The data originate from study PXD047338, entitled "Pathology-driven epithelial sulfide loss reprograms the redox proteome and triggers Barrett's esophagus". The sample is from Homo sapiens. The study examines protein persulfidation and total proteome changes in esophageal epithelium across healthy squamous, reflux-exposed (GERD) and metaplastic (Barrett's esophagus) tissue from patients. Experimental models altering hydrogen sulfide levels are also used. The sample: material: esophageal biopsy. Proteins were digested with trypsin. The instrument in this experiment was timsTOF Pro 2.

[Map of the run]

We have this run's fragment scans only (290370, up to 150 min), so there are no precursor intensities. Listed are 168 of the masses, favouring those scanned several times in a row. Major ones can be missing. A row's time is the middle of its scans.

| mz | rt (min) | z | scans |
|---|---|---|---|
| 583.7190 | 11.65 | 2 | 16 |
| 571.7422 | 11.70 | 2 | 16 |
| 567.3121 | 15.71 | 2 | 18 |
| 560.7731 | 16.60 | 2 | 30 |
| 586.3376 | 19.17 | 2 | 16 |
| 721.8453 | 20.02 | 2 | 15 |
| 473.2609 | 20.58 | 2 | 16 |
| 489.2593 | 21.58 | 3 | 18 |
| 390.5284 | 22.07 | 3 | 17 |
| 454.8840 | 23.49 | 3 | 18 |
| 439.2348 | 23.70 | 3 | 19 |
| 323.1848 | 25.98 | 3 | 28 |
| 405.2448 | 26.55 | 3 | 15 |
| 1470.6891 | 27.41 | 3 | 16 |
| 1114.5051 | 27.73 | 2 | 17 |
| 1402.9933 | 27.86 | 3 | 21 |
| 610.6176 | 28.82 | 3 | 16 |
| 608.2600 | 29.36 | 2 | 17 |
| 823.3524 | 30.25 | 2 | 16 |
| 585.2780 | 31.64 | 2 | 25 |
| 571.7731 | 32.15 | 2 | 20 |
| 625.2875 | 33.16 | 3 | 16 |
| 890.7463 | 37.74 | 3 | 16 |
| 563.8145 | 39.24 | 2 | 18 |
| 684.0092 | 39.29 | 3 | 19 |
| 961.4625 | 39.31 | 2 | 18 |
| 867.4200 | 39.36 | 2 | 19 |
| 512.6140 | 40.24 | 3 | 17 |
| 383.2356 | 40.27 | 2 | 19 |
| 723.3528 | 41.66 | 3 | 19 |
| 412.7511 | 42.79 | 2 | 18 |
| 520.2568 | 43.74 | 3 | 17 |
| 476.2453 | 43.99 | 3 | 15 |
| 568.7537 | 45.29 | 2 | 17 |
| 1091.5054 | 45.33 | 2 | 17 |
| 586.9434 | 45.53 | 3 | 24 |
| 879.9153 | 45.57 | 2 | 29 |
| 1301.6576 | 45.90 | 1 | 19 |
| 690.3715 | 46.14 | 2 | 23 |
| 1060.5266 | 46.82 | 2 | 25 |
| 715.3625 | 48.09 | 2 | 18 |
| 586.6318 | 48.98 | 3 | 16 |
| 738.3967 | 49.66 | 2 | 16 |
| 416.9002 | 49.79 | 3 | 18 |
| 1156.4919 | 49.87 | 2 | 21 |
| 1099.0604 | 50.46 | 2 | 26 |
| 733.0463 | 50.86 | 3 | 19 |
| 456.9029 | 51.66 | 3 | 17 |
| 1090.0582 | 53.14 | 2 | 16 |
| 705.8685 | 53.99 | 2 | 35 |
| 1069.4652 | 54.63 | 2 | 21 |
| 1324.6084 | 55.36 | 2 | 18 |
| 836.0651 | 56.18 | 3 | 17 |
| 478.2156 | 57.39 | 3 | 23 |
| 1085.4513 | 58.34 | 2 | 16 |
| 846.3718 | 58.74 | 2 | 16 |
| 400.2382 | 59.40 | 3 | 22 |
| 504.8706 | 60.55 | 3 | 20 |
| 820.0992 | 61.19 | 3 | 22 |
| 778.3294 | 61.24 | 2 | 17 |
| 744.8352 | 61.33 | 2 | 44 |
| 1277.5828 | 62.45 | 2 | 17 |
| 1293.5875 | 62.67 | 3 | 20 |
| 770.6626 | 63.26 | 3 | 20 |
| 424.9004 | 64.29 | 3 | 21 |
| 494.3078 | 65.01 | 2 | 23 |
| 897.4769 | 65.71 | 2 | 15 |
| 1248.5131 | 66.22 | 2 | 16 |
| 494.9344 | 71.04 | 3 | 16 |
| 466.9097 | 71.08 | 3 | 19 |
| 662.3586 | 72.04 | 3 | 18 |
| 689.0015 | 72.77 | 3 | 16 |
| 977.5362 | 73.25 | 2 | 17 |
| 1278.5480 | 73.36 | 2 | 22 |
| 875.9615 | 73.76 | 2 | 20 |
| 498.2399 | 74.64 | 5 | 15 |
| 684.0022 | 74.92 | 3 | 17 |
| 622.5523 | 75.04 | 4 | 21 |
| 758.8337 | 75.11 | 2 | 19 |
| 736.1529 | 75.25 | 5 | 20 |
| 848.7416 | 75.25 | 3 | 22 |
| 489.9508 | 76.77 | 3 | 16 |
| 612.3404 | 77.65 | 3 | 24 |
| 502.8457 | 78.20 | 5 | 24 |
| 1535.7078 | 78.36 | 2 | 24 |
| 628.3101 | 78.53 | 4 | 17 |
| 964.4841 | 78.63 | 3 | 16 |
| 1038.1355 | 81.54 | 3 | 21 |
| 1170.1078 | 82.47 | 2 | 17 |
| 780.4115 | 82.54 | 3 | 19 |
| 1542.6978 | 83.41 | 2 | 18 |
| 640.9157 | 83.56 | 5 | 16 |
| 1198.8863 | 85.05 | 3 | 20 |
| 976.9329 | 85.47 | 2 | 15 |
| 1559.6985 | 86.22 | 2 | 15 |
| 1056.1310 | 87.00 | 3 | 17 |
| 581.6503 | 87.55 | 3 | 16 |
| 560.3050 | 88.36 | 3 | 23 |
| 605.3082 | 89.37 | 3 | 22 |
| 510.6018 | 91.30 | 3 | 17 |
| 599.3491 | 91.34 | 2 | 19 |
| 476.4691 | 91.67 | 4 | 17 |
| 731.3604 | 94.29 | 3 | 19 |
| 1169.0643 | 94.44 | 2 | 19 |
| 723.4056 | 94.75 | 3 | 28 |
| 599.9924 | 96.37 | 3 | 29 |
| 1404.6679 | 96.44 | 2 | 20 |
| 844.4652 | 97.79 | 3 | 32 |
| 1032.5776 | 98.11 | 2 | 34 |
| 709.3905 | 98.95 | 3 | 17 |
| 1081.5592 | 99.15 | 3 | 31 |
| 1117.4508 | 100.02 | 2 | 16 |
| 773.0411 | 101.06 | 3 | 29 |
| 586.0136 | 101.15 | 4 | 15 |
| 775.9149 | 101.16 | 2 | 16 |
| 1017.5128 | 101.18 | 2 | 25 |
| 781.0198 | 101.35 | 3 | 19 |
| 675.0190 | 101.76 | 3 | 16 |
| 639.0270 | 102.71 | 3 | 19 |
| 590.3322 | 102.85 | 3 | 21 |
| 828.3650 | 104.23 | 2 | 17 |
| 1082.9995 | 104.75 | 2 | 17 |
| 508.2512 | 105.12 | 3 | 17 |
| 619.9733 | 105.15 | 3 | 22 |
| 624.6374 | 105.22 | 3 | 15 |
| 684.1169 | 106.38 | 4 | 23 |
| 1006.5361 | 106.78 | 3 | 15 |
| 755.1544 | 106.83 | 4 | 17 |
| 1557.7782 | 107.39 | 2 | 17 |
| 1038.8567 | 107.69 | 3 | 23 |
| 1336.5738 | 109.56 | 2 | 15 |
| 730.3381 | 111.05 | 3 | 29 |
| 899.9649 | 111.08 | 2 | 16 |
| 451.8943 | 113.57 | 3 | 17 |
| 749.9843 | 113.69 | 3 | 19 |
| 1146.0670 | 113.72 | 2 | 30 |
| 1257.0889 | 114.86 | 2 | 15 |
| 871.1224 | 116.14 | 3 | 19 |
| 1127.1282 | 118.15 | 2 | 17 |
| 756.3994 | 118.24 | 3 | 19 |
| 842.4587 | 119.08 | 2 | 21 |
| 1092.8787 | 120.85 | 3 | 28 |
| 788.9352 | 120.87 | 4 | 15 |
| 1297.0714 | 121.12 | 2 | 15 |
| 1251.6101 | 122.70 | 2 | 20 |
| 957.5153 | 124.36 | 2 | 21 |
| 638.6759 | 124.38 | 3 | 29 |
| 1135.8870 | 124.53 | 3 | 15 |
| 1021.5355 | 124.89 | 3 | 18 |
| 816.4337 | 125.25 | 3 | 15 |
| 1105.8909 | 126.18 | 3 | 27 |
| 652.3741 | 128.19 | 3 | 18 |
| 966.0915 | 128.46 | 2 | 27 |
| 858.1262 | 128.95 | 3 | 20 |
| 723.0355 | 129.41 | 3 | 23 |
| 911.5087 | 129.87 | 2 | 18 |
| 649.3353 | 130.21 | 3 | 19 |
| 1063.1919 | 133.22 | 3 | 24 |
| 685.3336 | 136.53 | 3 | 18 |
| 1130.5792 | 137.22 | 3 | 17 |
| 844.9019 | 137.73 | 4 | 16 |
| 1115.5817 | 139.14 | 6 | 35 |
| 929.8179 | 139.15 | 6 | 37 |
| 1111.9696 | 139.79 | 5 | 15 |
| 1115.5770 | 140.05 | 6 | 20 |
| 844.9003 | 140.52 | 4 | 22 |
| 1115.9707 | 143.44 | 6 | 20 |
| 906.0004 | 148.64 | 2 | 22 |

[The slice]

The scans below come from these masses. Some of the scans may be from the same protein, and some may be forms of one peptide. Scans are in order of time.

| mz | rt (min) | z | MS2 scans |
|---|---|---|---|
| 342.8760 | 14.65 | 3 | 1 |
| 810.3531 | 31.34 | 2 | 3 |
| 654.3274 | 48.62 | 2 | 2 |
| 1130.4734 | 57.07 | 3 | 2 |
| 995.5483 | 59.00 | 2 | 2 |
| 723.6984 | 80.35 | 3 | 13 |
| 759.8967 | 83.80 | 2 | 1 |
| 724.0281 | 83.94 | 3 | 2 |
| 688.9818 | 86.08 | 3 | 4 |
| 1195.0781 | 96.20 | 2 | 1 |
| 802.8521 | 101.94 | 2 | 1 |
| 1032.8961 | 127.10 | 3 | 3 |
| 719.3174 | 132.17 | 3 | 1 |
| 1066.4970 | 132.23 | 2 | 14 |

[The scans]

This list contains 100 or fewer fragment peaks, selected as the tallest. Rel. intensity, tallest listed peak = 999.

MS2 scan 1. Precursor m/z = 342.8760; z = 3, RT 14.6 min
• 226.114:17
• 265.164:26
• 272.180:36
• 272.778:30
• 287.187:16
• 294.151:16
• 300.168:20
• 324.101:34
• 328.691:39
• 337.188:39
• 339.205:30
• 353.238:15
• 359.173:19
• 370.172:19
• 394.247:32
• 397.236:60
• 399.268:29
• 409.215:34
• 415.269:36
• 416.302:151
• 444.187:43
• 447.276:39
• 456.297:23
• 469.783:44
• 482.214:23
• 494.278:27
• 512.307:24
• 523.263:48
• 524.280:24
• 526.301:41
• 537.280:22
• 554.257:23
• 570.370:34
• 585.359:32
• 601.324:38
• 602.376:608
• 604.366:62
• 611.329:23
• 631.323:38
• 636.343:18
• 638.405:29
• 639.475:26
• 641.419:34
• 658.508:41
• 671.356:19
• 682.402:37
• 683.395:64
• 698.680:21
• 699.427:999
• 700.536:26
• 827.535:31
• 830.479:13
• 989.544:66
Candidates:
1) AQKPWLKR (confidence 0.98)
Annotated peaks: internal WL = 300.168, y3-NH3 = 399.268, y3 = 416.302, y7-NH3++ = 469.783, y4-NH3 = 585.359, y4 = 602.376, b5 = 611.329, y5-NH3 = 682.402, y5 = 699.427, y6 = 827.535

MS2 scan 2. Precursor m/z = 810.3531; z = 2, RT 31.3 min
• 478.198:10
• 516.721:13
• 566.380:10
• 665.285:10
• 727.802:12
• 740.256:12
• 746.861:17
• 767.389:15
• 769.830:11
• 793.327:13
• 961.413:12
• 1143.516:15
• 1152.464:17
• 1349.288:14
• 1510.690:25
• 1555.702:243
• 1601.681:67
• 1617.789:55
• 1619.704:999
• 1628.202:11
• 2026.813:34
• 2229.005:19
Candidates:
1) TM[Oxidation]TQKDVEDM[Oxidation]FSR (confidence 0.60)
Annotated peaks: b4 = 478.198, precursor = 1619.704

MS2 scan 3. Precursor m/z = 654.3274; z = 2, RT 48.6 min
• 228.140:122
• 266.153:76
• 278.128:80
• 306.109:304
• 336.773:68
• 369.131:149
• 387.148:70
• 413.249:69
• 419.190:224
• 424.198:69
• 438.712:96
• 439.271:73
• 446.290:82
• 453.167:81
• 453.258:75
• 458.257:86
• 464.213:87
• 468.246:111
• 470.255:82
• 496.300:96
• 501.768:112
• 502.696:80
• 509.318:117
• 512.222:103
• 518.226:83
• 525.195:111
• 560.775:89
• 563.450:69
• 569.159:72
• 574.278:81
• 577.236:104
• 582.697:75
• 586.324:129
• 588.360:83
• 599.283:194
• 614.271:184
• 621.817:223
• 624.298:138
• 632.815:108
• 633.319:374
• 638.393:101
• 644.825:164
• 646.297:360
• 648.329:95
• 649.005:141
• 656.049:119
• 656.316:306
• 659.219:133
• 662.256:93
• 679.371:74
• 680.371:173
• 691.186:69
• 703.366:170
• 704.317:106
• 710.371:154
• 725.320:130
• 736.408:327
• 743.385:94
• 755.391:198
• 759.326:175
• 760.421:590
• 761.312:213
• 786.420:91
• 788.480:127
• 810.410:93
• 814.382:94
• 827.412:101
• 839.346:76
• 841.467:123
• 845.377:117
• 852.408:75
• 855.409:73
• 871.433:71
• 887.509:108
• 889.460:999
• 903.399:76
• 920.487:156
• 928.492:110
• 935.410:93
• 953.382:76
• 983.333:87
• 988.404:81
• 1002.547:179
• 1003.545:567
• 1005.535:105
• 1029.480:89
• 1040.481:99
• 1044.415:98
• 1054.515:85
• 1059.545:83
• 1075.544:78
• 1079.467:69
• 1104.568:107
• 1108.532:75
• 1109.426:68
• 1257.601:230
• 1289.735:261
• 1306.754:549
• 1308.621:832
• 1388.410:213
Candidates:
1) SW[Dioxidation]IEQEGVTVK (confidence 0.40)
Annotated peaks: b2 = 306.109, b3 = 419.190, y4 = 446.290, y9++ = 501.768, y7-NH3 = 743.385, y7 = 760.421, y8 = 889.460, y9 = 1002.547

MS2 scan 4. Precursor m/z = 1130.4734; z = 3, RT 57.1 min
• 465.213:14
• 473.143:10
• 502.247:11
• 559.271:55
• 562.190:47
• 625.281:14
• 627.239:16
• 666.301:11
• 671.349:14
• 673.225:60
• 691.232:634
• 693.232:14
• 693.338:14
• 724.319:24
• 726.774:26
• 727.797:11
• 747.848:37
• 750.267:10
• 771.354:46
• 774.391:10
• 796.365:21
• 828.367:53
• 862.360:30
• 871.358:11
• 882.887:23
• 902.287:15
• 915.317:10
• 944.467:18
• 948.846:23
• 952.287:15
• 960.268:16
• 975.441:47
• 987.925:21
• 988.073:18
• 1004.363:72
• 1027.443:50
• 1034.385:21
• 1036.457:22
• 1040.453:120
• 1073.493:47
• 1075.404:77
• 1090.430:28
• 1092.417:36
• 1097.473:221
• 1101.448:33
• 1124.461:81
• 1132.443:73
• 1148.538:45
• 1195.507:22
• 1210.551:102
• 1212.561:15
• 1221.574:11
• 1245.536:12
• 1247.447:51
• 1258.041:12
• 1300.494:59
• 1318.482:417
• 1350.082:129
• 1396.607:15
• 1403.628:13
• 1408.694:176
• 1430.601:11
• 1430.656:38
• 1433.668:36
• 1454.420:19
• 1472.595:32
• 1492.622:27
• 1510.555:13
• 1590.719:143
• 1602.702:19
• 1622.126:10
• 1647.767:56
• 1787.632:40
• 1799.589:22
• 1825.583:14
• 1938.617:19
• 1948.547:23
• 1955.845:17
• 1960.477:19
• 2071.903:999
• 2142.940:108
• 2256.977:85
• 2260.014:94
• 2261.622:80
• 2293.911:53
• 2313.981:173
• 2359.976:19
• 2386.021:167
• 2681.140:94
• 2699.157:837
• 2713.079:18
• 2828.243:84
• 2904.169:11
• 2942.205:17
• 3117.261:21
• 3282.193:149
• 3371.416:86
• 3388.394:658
Candidates:
1) GGGGDM[Oxidation]AEPSEAGDAPPDDGPPGELGPDGPDGPEEK (confidence 0.99)
Annotated peaks: b6-H2O = 473.143, y4 = 502.247, y5 = 559.271, b7 = 562.190, b8-CH4SO = 627.239, b8-H2O = 673.225, b8 = 691.232, y7 = 771.354, y8 = 828.367, y20++ = 987.925, b11 = 1004.363, y21-H2O++ = 1027.443, y21++ = 1036.457, y10 = 1040.453, b12 = 1075.404, y11 = 1097.473, precursor-H2O+++ = 1124.461, y12 = 1210.551, b14 = 1247.447, y26++ = 1258.041, b15-H2O = 1300.494, b15 = 1318.482, y28++ = 1350.082, y14 = 1396.607, y16 = 1590.719, y17 = 1647.767, y21 = 2071.903, y22 = 2142.940, y25 = 2386.021, y28-H2O = 2681.140, y28 = 2699.157, y29 = 2828.243

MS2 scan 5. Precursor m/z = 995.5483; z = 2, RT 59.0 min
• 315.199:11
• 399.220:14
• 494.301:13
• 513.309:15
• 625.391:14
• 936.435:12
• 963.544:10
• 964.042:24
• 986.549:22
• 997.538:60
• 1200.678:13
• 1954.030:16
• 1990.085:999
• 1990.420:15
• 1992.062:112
Candidates:
1) SPITIITTKVM[Oxidation]TSGTGAPAK (confidence 0.60)
Annotated peaks: y3 = 315.199, b4 = 399.220, b5-H2O = 494.301, b6 = 625.391, y10 = 936.435, precursor-CH4SO++ = 963.544, precursor-H2O++ = 986.549, precursor = 1990.085

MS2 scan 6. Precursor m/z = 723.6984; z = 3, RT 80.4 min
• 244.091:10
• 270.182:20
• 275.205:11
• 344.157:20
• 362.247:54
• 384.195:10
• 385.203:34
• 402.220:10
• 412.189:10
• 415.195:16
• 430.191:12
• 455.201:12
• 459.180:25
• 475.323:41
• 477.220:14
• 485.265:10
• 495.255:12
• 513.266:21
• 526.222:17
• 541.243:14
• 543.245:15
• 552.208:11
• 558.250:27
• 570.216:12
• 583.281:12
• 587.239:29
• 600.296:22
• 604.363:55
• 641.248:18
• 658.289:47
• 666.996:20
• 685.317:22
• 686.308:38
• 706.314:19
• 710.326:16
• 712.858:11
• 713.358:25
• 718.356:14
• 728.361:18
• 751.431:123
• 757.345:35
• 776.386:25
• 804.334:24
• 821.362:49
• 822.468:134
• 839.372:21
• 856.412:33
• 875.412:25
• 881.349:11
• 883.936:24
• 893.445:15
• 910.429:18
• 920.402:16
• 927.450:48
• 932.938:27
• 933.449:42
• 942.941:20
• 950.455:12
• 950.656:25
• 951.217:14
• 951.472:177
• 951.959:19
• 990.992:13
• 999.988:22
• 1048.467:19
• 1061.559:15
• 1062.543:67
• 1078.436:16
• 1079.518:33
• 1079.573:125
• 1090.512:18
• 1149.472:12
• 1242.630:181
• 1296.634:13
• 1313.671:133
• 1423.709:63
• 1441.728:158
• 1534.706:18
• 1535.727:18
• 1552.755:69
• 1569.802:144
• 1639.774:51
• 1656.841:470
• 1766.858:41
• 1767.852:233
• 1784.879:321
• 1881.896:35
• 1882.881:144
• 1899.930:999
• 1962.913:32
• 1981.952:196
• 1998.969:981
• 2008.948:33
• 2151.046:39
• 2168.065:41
Candidates:
1) GIVDQSQQAYQEAFEISKK (confidence 0.99)
Annotated peaks: internal DQ = 244.091, b3 = 270.182, y2 = 275.205, internal QSQ = 344.157, b4 = 385.203, internal SQQA = 415.195, internal VDQS = 430.191, internal DQSQ = 459.180, y4 = 475.323, b5-H2O = 495.255, b5 = 513.266, b6 = 600.296, y5 = 604.363, y17+++ = 666.996, y12-NH3++ = 712.858, b7 = 728.361, y6 = 751.431, y13-H2O++ = 776.386, y7 = 822.468, b8 = 856.412, y15-H2O++ = 883.936, b9-NH3 = 910.429, b9 = 927.450, y16++ = 950.455, y17-H2O++ = 990.992, y17++ = 999.988, y9-H2O = 1061.559, y9-NH3 = 1062.543, y9 = 1079.573, b10 = 1090.512, y10 = 1242.630, y11-NH3 = 1296.634, y11 = 1313.671, y12-H2O = 1423.709, y12 = 1441.728, y13-NH3 = 1552.755, y13 = 1569.802, y14-NH3 = 1639.774, y15-H2O = 1766.858, y15-NH3 = 1767.852, y15 = 1784.879, y16-H2O = 1881.896, y16-NH3 = 1882.881, y17-NH3 = 1981.952, y17 = 1998.969

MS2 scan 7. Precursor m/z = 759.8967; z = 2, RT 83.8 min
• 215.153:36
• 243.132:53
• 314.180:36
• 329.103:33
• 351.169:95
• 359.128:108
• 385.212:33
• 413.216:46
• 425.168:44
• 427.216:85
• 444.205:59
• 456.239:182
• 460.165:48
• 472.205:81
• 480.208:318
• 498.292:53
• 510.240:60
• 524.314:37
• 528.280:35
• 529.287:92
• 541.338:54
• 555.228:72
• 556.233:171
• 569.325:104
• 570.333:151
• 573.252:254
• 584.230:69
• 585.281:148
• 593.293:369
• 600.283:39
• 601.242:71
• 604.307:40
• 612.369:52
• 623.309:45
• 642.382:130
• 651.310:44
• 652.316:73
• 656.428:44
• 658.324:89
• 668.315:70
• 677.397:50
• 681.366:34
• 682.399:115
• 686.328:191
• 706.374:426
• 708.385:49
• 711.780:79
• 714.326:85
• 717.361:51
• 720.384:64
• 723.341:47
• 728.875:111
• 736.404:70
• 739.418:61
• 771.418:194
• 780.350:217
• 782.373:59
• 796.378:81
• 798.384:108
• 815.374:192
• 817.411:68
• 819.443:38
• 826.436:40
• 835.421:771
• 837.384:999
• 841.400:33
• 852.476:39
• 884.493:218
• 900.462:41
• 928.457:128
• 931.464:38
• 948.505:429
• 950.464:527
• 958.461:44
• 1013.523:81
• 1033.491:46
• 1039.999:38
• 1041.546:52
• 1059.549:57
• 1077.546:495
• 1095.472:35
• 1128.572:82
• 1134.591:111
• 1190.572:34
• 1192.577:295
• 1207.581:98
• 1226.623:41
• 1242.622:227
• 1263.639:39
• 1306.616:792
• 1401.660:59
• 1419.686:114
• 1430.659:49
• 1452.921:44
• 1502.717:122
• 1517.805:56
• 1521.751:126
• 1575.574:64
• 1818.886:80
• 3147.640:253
Candidates:
1) AALEALLGGGEQAYR (confidence 0.99)
Annotated peaks: b4 = 385.212, b5 = 456.239, b6 = 569.325, y12-H2O++ = 623.309, y6 = 723.341, y7 = 780.350, y8 = 837.384, y9 = 950.464, y11 = 1134.591, y12 = 1263.639
Further peaks fit a co-eluting peptide: TLNDELEIIEGM[Oxidation]K (2+, m/z 760.88): y3 = 351.169, b4 = 444.205, y4 = 480.208, b5 = 573.252, y5 = 593.293, b7 = 815.374, y7 = 835.421, b8 = 928.457, y8 = 948.505, b9 = 1041.546, y9 = 1077.546, y10 = 1192.577, y11 = 1306.616

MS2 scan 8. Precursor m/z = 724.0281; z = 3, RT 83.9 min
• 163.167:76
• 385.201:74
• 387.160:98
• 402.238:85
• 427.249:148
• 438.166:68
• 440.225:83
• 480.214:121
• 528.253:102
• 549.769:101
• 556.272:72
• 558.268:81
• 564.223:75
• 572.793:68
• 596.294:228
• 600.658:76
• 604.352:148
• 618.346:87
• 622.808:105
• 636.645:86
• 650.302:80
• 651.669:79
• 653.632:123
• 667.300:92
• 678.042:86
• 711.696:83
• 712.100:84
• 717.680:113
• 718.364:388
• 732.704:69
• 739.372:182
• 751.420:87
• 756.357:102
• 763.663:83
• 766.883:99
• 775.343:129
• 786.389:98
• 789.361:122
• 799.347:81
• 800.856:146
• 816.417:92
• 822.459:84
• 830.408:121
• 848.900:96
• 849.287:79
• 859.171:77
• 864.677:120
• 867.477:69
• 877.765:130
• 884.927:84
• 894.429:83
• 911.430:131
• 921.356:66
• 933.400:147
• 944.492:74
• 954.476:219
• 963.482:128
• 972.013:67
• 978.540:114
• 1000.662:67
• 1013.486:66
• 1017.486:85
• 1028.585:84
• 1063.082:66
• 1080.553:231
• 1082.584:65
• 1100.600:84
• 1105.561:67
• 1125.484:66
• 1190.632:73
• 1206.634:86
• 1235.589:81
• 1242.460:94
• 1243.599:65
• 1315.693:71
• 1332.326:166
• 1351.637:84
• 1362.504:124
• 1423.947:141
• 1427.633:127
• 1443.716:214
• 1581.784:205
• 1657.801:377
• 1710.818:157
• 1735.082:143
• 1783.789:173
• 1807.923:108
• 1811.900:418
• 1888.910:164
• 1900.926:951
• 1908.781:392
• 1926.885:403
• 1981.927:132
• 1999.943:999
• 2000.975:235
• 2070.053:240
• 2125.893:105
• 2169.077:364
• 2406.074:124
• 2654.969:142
Candidates:
1) GIVDQSQQAYQ[Deamidated]EAFEISKK (confidence 0.30)
Annotated peaks: b4 = 385.201, y5 = 604.352, precursor-NH3+++ = 718.364, y6 = 751.420, y7 = 822.459, y15-NH3++ = 884.927, y9 = 1080.553, y10 = 1243.599, y14 = 1657.801, y16 = 1900.926, y17-H2O = 1981.927, y17 = 1999.943

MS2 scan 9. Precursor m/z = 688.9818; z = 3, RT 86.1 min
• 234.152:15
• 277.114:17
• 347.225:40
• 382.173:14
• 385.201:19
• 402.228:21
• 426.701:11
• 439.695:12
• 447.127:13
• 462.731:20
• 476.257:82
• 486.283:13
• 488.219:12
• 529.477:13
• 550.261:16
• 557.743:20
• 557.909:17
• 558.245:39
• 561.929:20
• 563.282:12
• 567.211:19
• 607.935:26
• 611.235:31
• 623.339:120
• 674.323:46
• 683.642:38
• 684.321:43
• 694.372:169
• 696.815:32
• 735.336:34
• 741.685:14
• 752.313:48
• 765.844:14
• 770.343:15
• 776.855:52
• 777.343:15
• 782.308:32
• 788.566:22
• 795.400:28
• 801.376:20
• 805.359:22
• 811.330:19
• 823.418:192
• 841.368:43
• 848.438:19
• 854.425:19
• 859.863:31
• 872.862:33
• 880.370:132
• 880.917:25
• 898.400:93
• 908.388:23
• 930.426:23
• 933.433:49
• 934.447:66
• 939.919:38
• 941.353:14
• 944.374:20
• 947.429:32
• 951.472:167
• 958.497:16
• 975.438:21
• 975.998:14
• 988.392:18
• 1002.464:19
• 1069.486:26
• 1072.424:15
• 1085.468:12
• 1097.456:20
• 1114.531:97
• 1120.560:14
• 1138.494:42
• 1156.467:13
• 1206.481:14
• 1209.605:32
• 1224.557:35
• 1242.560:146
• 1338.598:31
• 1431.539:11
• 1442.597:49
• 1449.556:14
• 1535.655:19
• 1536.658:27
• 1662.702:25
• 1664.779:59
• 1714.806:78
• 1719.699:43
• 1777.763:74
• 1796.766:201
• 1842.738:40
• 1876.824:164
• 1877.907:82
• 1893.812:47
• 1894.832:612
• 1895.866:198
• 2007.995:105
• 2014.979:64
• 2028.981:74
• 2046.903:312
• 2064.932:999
Candidates: no confident match

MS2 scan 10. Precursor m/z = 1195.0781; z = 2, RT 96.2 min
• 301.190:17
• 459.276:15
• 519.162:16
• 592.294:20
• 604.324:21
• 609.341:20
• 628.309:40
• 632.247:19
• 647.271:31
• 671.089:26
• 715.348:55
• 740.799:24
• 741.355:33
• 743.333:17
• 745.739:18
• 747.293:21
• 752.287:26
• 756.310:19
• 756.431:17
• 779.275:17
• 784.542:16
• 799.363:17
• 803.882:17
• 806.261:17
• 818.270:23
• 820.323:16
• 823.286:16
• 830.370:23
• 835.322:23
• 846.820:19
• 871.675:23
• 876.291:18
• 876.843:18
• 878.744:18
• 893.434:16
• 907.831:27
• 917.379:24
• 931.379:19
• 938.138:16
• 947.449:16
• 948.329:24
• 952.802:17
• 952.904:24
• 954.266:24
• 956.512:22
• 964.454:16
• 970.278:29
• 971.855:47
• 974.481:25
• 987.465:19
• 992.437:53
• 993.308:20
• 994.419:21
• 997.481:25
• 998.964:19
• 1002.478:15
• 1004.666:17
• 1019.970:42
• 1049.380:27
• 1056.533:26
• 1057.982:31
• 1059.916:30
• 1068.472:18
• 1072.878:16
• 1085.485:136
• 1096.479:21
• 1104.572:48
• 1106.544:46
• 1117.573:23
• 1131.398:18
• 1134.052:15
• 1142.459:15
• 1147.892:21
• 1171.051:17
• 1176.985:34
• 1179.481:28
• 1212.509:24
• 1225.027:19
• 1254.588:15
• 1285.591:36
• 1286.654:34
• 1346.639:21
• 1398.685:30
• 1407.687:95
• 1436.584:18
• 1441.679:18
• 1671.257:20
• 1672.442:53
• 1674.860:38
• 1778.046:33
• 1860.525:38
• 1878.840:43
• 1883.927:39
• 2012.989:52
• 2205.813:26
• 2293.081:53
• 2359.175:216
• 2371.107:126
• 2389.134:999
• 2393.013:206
Candidates:
1) YDVGAPSSITISLPGTDPQDAER (confidence 0.90)
Annotated peaks: y6 = 715.348, y14-H2O++ = 741.355, y7 = 830.370, y20-H2O++ = 997.481, y10-NH3 = 1068.472, y10 = 1085.485, b11 = 1104.572, y12 = 1285.591, b13-H2O = 1286.654, y13 = 1398.685, y18 = 1883.927

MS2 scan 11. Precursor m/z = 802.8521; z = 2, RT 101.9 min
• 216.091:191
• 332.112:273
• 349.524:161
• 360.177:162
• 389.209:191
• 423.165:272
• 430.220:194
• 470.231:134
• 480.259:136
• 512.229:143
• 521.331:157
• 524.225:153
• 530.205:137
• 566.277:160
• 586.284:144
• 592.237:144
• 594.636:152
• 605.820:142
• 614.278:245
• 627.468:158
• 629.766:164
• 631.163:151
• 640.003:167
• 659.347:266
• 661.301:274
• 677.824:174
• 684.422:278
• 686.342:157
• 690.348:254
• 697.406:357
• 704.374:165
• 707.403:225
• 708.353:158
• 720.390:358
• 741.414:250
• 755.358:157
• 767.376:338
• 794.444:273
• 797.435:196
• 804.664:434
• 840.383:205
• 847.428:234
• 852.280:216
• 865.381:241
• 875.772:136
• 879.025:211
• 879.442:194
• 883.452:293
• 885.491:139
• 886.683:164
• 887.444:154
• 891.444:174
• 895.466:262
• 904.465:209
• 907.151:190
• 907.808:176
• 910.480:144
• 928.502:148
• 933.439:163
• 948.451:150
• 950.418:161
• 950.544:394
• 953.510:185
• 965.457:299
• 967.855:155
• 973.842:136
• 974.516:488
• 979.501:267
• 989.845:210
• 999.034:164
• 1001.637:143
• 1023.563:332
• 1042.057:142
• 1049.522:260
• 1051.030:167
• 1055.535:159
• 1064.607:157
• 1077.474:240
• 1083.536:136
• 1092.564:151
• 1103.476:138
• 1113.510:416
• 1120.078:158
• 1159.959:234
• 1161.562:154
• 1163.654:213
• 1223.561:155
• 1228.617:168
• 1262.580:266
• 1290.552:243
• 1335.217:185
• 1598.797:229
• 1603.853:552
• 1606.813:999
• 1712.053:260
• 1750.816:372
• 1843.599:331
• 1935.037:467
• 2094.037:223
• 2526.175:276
Candidates: no reliable match

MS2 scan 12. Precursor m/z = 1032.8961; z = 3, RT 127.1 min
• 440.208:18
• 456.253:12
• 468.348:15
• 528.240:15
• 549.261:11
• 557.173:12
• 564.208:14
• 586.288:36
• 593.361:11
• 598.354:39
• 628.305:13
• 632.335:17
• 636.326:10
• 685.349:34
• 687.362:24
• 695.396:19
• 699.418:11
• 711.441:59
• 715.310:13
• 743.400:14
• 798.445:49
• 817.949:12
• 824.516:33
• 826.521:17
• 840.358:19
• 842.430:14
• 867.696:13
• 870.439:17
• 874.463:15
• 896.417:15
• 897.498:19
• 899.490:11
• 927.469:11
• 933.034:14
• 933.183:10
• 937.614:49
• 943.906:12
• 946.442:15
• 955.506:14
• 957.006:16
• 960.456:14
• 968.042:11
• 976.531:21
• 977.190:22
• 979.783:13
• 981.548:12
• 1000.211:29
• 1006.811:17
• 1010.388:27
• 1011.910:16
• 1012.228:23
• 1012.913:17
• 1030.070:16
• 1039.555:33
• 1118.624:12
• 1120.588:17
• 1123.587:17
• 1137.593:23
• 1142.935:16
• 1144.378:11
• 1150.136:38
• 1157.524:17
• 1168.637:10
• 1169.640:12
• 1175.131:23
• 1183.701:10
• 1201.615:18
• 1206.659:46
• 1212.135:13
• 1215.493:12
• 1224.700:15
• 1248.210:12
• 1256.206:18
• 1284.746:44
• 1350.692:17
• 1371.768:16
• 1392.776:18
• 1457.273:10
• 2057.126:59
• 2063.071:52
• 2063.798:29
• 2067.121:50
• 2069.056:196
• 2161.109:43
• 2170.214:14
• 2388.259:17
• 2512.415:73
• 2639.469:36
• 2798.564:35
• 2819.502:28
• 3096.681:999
Candidates:
1) VAEGTQVLELPFKGDDITM[Oxidation]VLILPKPEK (confidence 0.99)
Annotated peaks: b5-H2O = 440.208, b6 = 586.288, y5 = 598.354, b7 = 685.349, y12++ = 699.418, y6 = 711.441, b8 = 798.445, y7 = 824.516, b9 = 927.469, y25+++ = 933.183, y8 = 937.614, b11-NH3 = 1120.588, b11 = 1137.593, y20++ = 1150.136, y10 = 1183.701, y21++ = 1206.659, y22++ = 1256.206, y11 = 1284.746, y18 = 2057.126, y19 = 2170.214, y23 = 2639.469, precursor = 3096.681

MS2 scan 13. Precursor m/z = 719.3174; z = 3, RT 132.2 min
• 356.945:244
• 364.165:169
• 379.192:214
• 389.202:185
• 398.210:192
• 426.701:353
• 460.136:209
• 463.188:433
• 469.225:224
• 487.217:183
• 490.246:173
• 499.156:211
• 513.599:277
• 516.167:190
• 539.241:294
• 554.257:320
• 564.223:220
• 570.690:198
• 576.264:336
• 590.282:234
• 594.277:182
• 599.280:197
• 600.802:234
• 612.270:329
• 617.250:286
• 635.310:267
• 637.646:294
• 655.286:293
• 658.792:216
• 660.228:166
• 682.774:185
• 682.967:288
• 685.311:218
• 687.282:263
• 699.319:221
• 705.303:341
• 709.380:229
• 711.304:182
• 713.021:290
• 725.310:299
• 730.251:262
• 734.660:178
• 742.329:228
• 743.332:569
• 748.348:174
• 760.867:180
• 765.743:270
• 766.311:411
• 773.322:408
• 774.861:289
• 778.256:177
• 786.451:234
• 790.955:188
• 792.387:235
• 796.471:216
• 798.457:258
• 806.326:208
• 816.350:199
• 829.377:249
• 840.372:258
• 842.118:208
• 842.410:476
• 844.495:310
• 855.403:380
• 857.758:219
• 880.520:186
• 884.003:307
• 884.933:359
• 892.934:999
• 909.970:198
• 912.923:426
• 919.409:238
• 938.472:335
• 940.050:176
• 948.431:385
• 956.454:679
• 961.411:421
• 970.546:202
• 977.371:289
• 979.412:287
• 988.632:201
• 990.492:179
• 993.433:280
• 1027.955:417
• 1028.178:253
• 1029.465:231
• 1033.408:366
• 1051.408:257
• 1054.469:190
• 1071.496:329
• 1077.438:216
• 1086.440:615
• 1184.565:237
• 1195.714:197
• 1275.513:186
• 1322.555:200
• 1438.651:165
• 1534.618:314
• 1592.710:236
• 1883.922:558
Candidates:
1) TAFDEAIAELDTLSEESYK plus an aluminium ion in place of three protons (+23.958 Da), site not determined (confidence 0.90)
Annotated peaks: y3-H2O = 379.192, b5 = 564.223, b6-H2O = 617.250, y5 = 655.286, y6-NH3 = 725.310, y6 = 742.329, b7 = 748.348, y7 = 855.403, y8 = 956.454, y18++ = 1027.955, y9-NH3 = 1054.469, y9 = 1071.496, y10 = 1184.565, y14 = 1592.710

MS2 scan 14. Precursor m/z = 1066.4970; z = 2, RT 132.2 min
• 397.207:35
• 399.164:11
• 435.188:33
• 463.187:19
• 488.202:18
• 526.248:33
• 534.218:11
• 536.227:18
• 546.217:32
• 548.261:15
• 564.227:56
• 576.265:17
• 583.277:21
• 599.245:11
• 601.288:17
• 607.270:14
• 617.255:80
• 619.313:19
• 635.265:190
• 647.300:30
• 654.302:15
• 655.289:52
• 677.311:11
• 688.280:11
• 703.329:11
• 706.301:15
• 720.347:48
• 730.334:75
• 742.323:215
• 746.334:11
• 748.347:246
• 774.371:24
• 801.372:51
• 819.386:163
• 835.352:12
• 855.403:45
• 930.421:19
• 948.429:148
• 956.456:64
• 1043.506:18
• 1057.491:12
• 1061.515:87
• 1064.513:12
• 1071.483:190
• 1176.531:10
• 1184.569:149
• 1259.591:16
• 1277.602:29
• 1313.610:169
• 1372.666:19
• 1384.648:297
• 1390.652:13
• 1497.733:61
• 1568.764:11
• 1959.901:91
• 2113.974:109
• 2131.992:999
Against scan 13, this peptide measures about 23.95 Da lighter. Shared peaks include that scan's b5, b7, y5, y6, y7, y8, y9 and y10. Shifted by that mass: scan 13's y14 to 1568.764.
Candidates:
1) TAFDEAIAELDTLSEESYK (confidence 0.99)
Annotated peaks: y3 = 397.207, b4 = 435.188, y4 = 526.248, b5-H2O = 546.217, b5 = 564.227, a6 = 607.270, b6-H2O = 617.255, b6 = 635.265, y5 = 655.289, b7-H2O = 730.334, y6 = 742.323, b7 = 748.347, b8-H2O = 801.372, b8 = 819.386, y7 = 855.403, b9-H2O = 930.421, b9 = 948.429, y8 = 956.456, b10-H2O = 1043.506, precursor-H2O++ = 1057.491, b10 = 1061.515, y9 = 1071.483, b11 = 1176.531, y10 = 1184.569, b12-H2O = 1259.591, b12 = 1277.602, y11 = 1313.610, b13-H2O = 1372.666, y12 = 1384.648, b13 = 1390.652, y13 = 1497.733, y14 = 1568.764, y17 = 1959.901, precursor = 2131.992

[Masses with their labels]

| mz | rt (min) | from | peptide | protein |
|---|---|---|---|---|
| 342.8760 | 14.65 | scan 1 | AQKPWLKR | PACSIN3 |
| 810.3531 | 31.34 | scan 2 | TM[Oxidation]TQKDVEDM[Oxidation]FSR (uncertain) | ELAVL1, if the peptide is right |
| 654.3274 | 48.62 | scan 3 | SW[Dioxidation]IEQEGVTVK (only a guess) | ANXA8, if the peptide is right |
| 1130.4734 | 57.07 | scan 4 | GGGGDM[Oxidation]AEPSEAGDAPPDDGPPGELGPDGPDGPEEK | SNRNP70 |
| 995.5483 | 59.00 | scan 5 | SPITIITTKVM[Oxidation]TSGTGAPAK (uncertain) | HCFC1, if the peptide is right |
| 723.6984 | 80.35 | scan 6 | GIVDQSQQAYQEAFEISKK | YWHAZ |
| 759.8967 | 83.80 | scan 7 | AALEALLGGGEQAYR | FAM83F |
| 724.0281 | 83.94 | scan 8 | GIVDQSQQAYQ[Deamidated]EAFEISKK (only a guess) | YWHAZ, if the peptide is right |
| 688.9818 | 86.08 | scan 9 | unknown | - |
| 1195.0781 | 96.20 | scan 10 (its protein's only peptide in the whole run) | YDVGAPSSITISLPGTDPQDAER | TMEM115 (rests on one peptide) |
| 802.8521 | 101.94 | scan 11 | unknown | - |
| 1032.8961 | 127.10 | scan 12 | VAEGTQVLELPFKGDDITM[Oxidation]VLILPKPEK | SERPINC1 |
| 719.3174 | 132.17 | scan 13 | TAFDEAIAELDTLSEESYK and an aluminium ion in place of three protons (+23.958 Da), position not fixed by the fragments | YWHAZ |
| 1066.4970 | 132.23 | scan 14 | TAFDEAIAELDTLSEESYK | YWHAZ |

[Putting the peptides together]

- Scans 6, 13 and 14: 2 peptides of 14-3-3 protein zeta/delta (YWHAZ, P63104). These scans cover residues 140-158 and 194-212 of its 245 residues. Scan 8 may belong here too.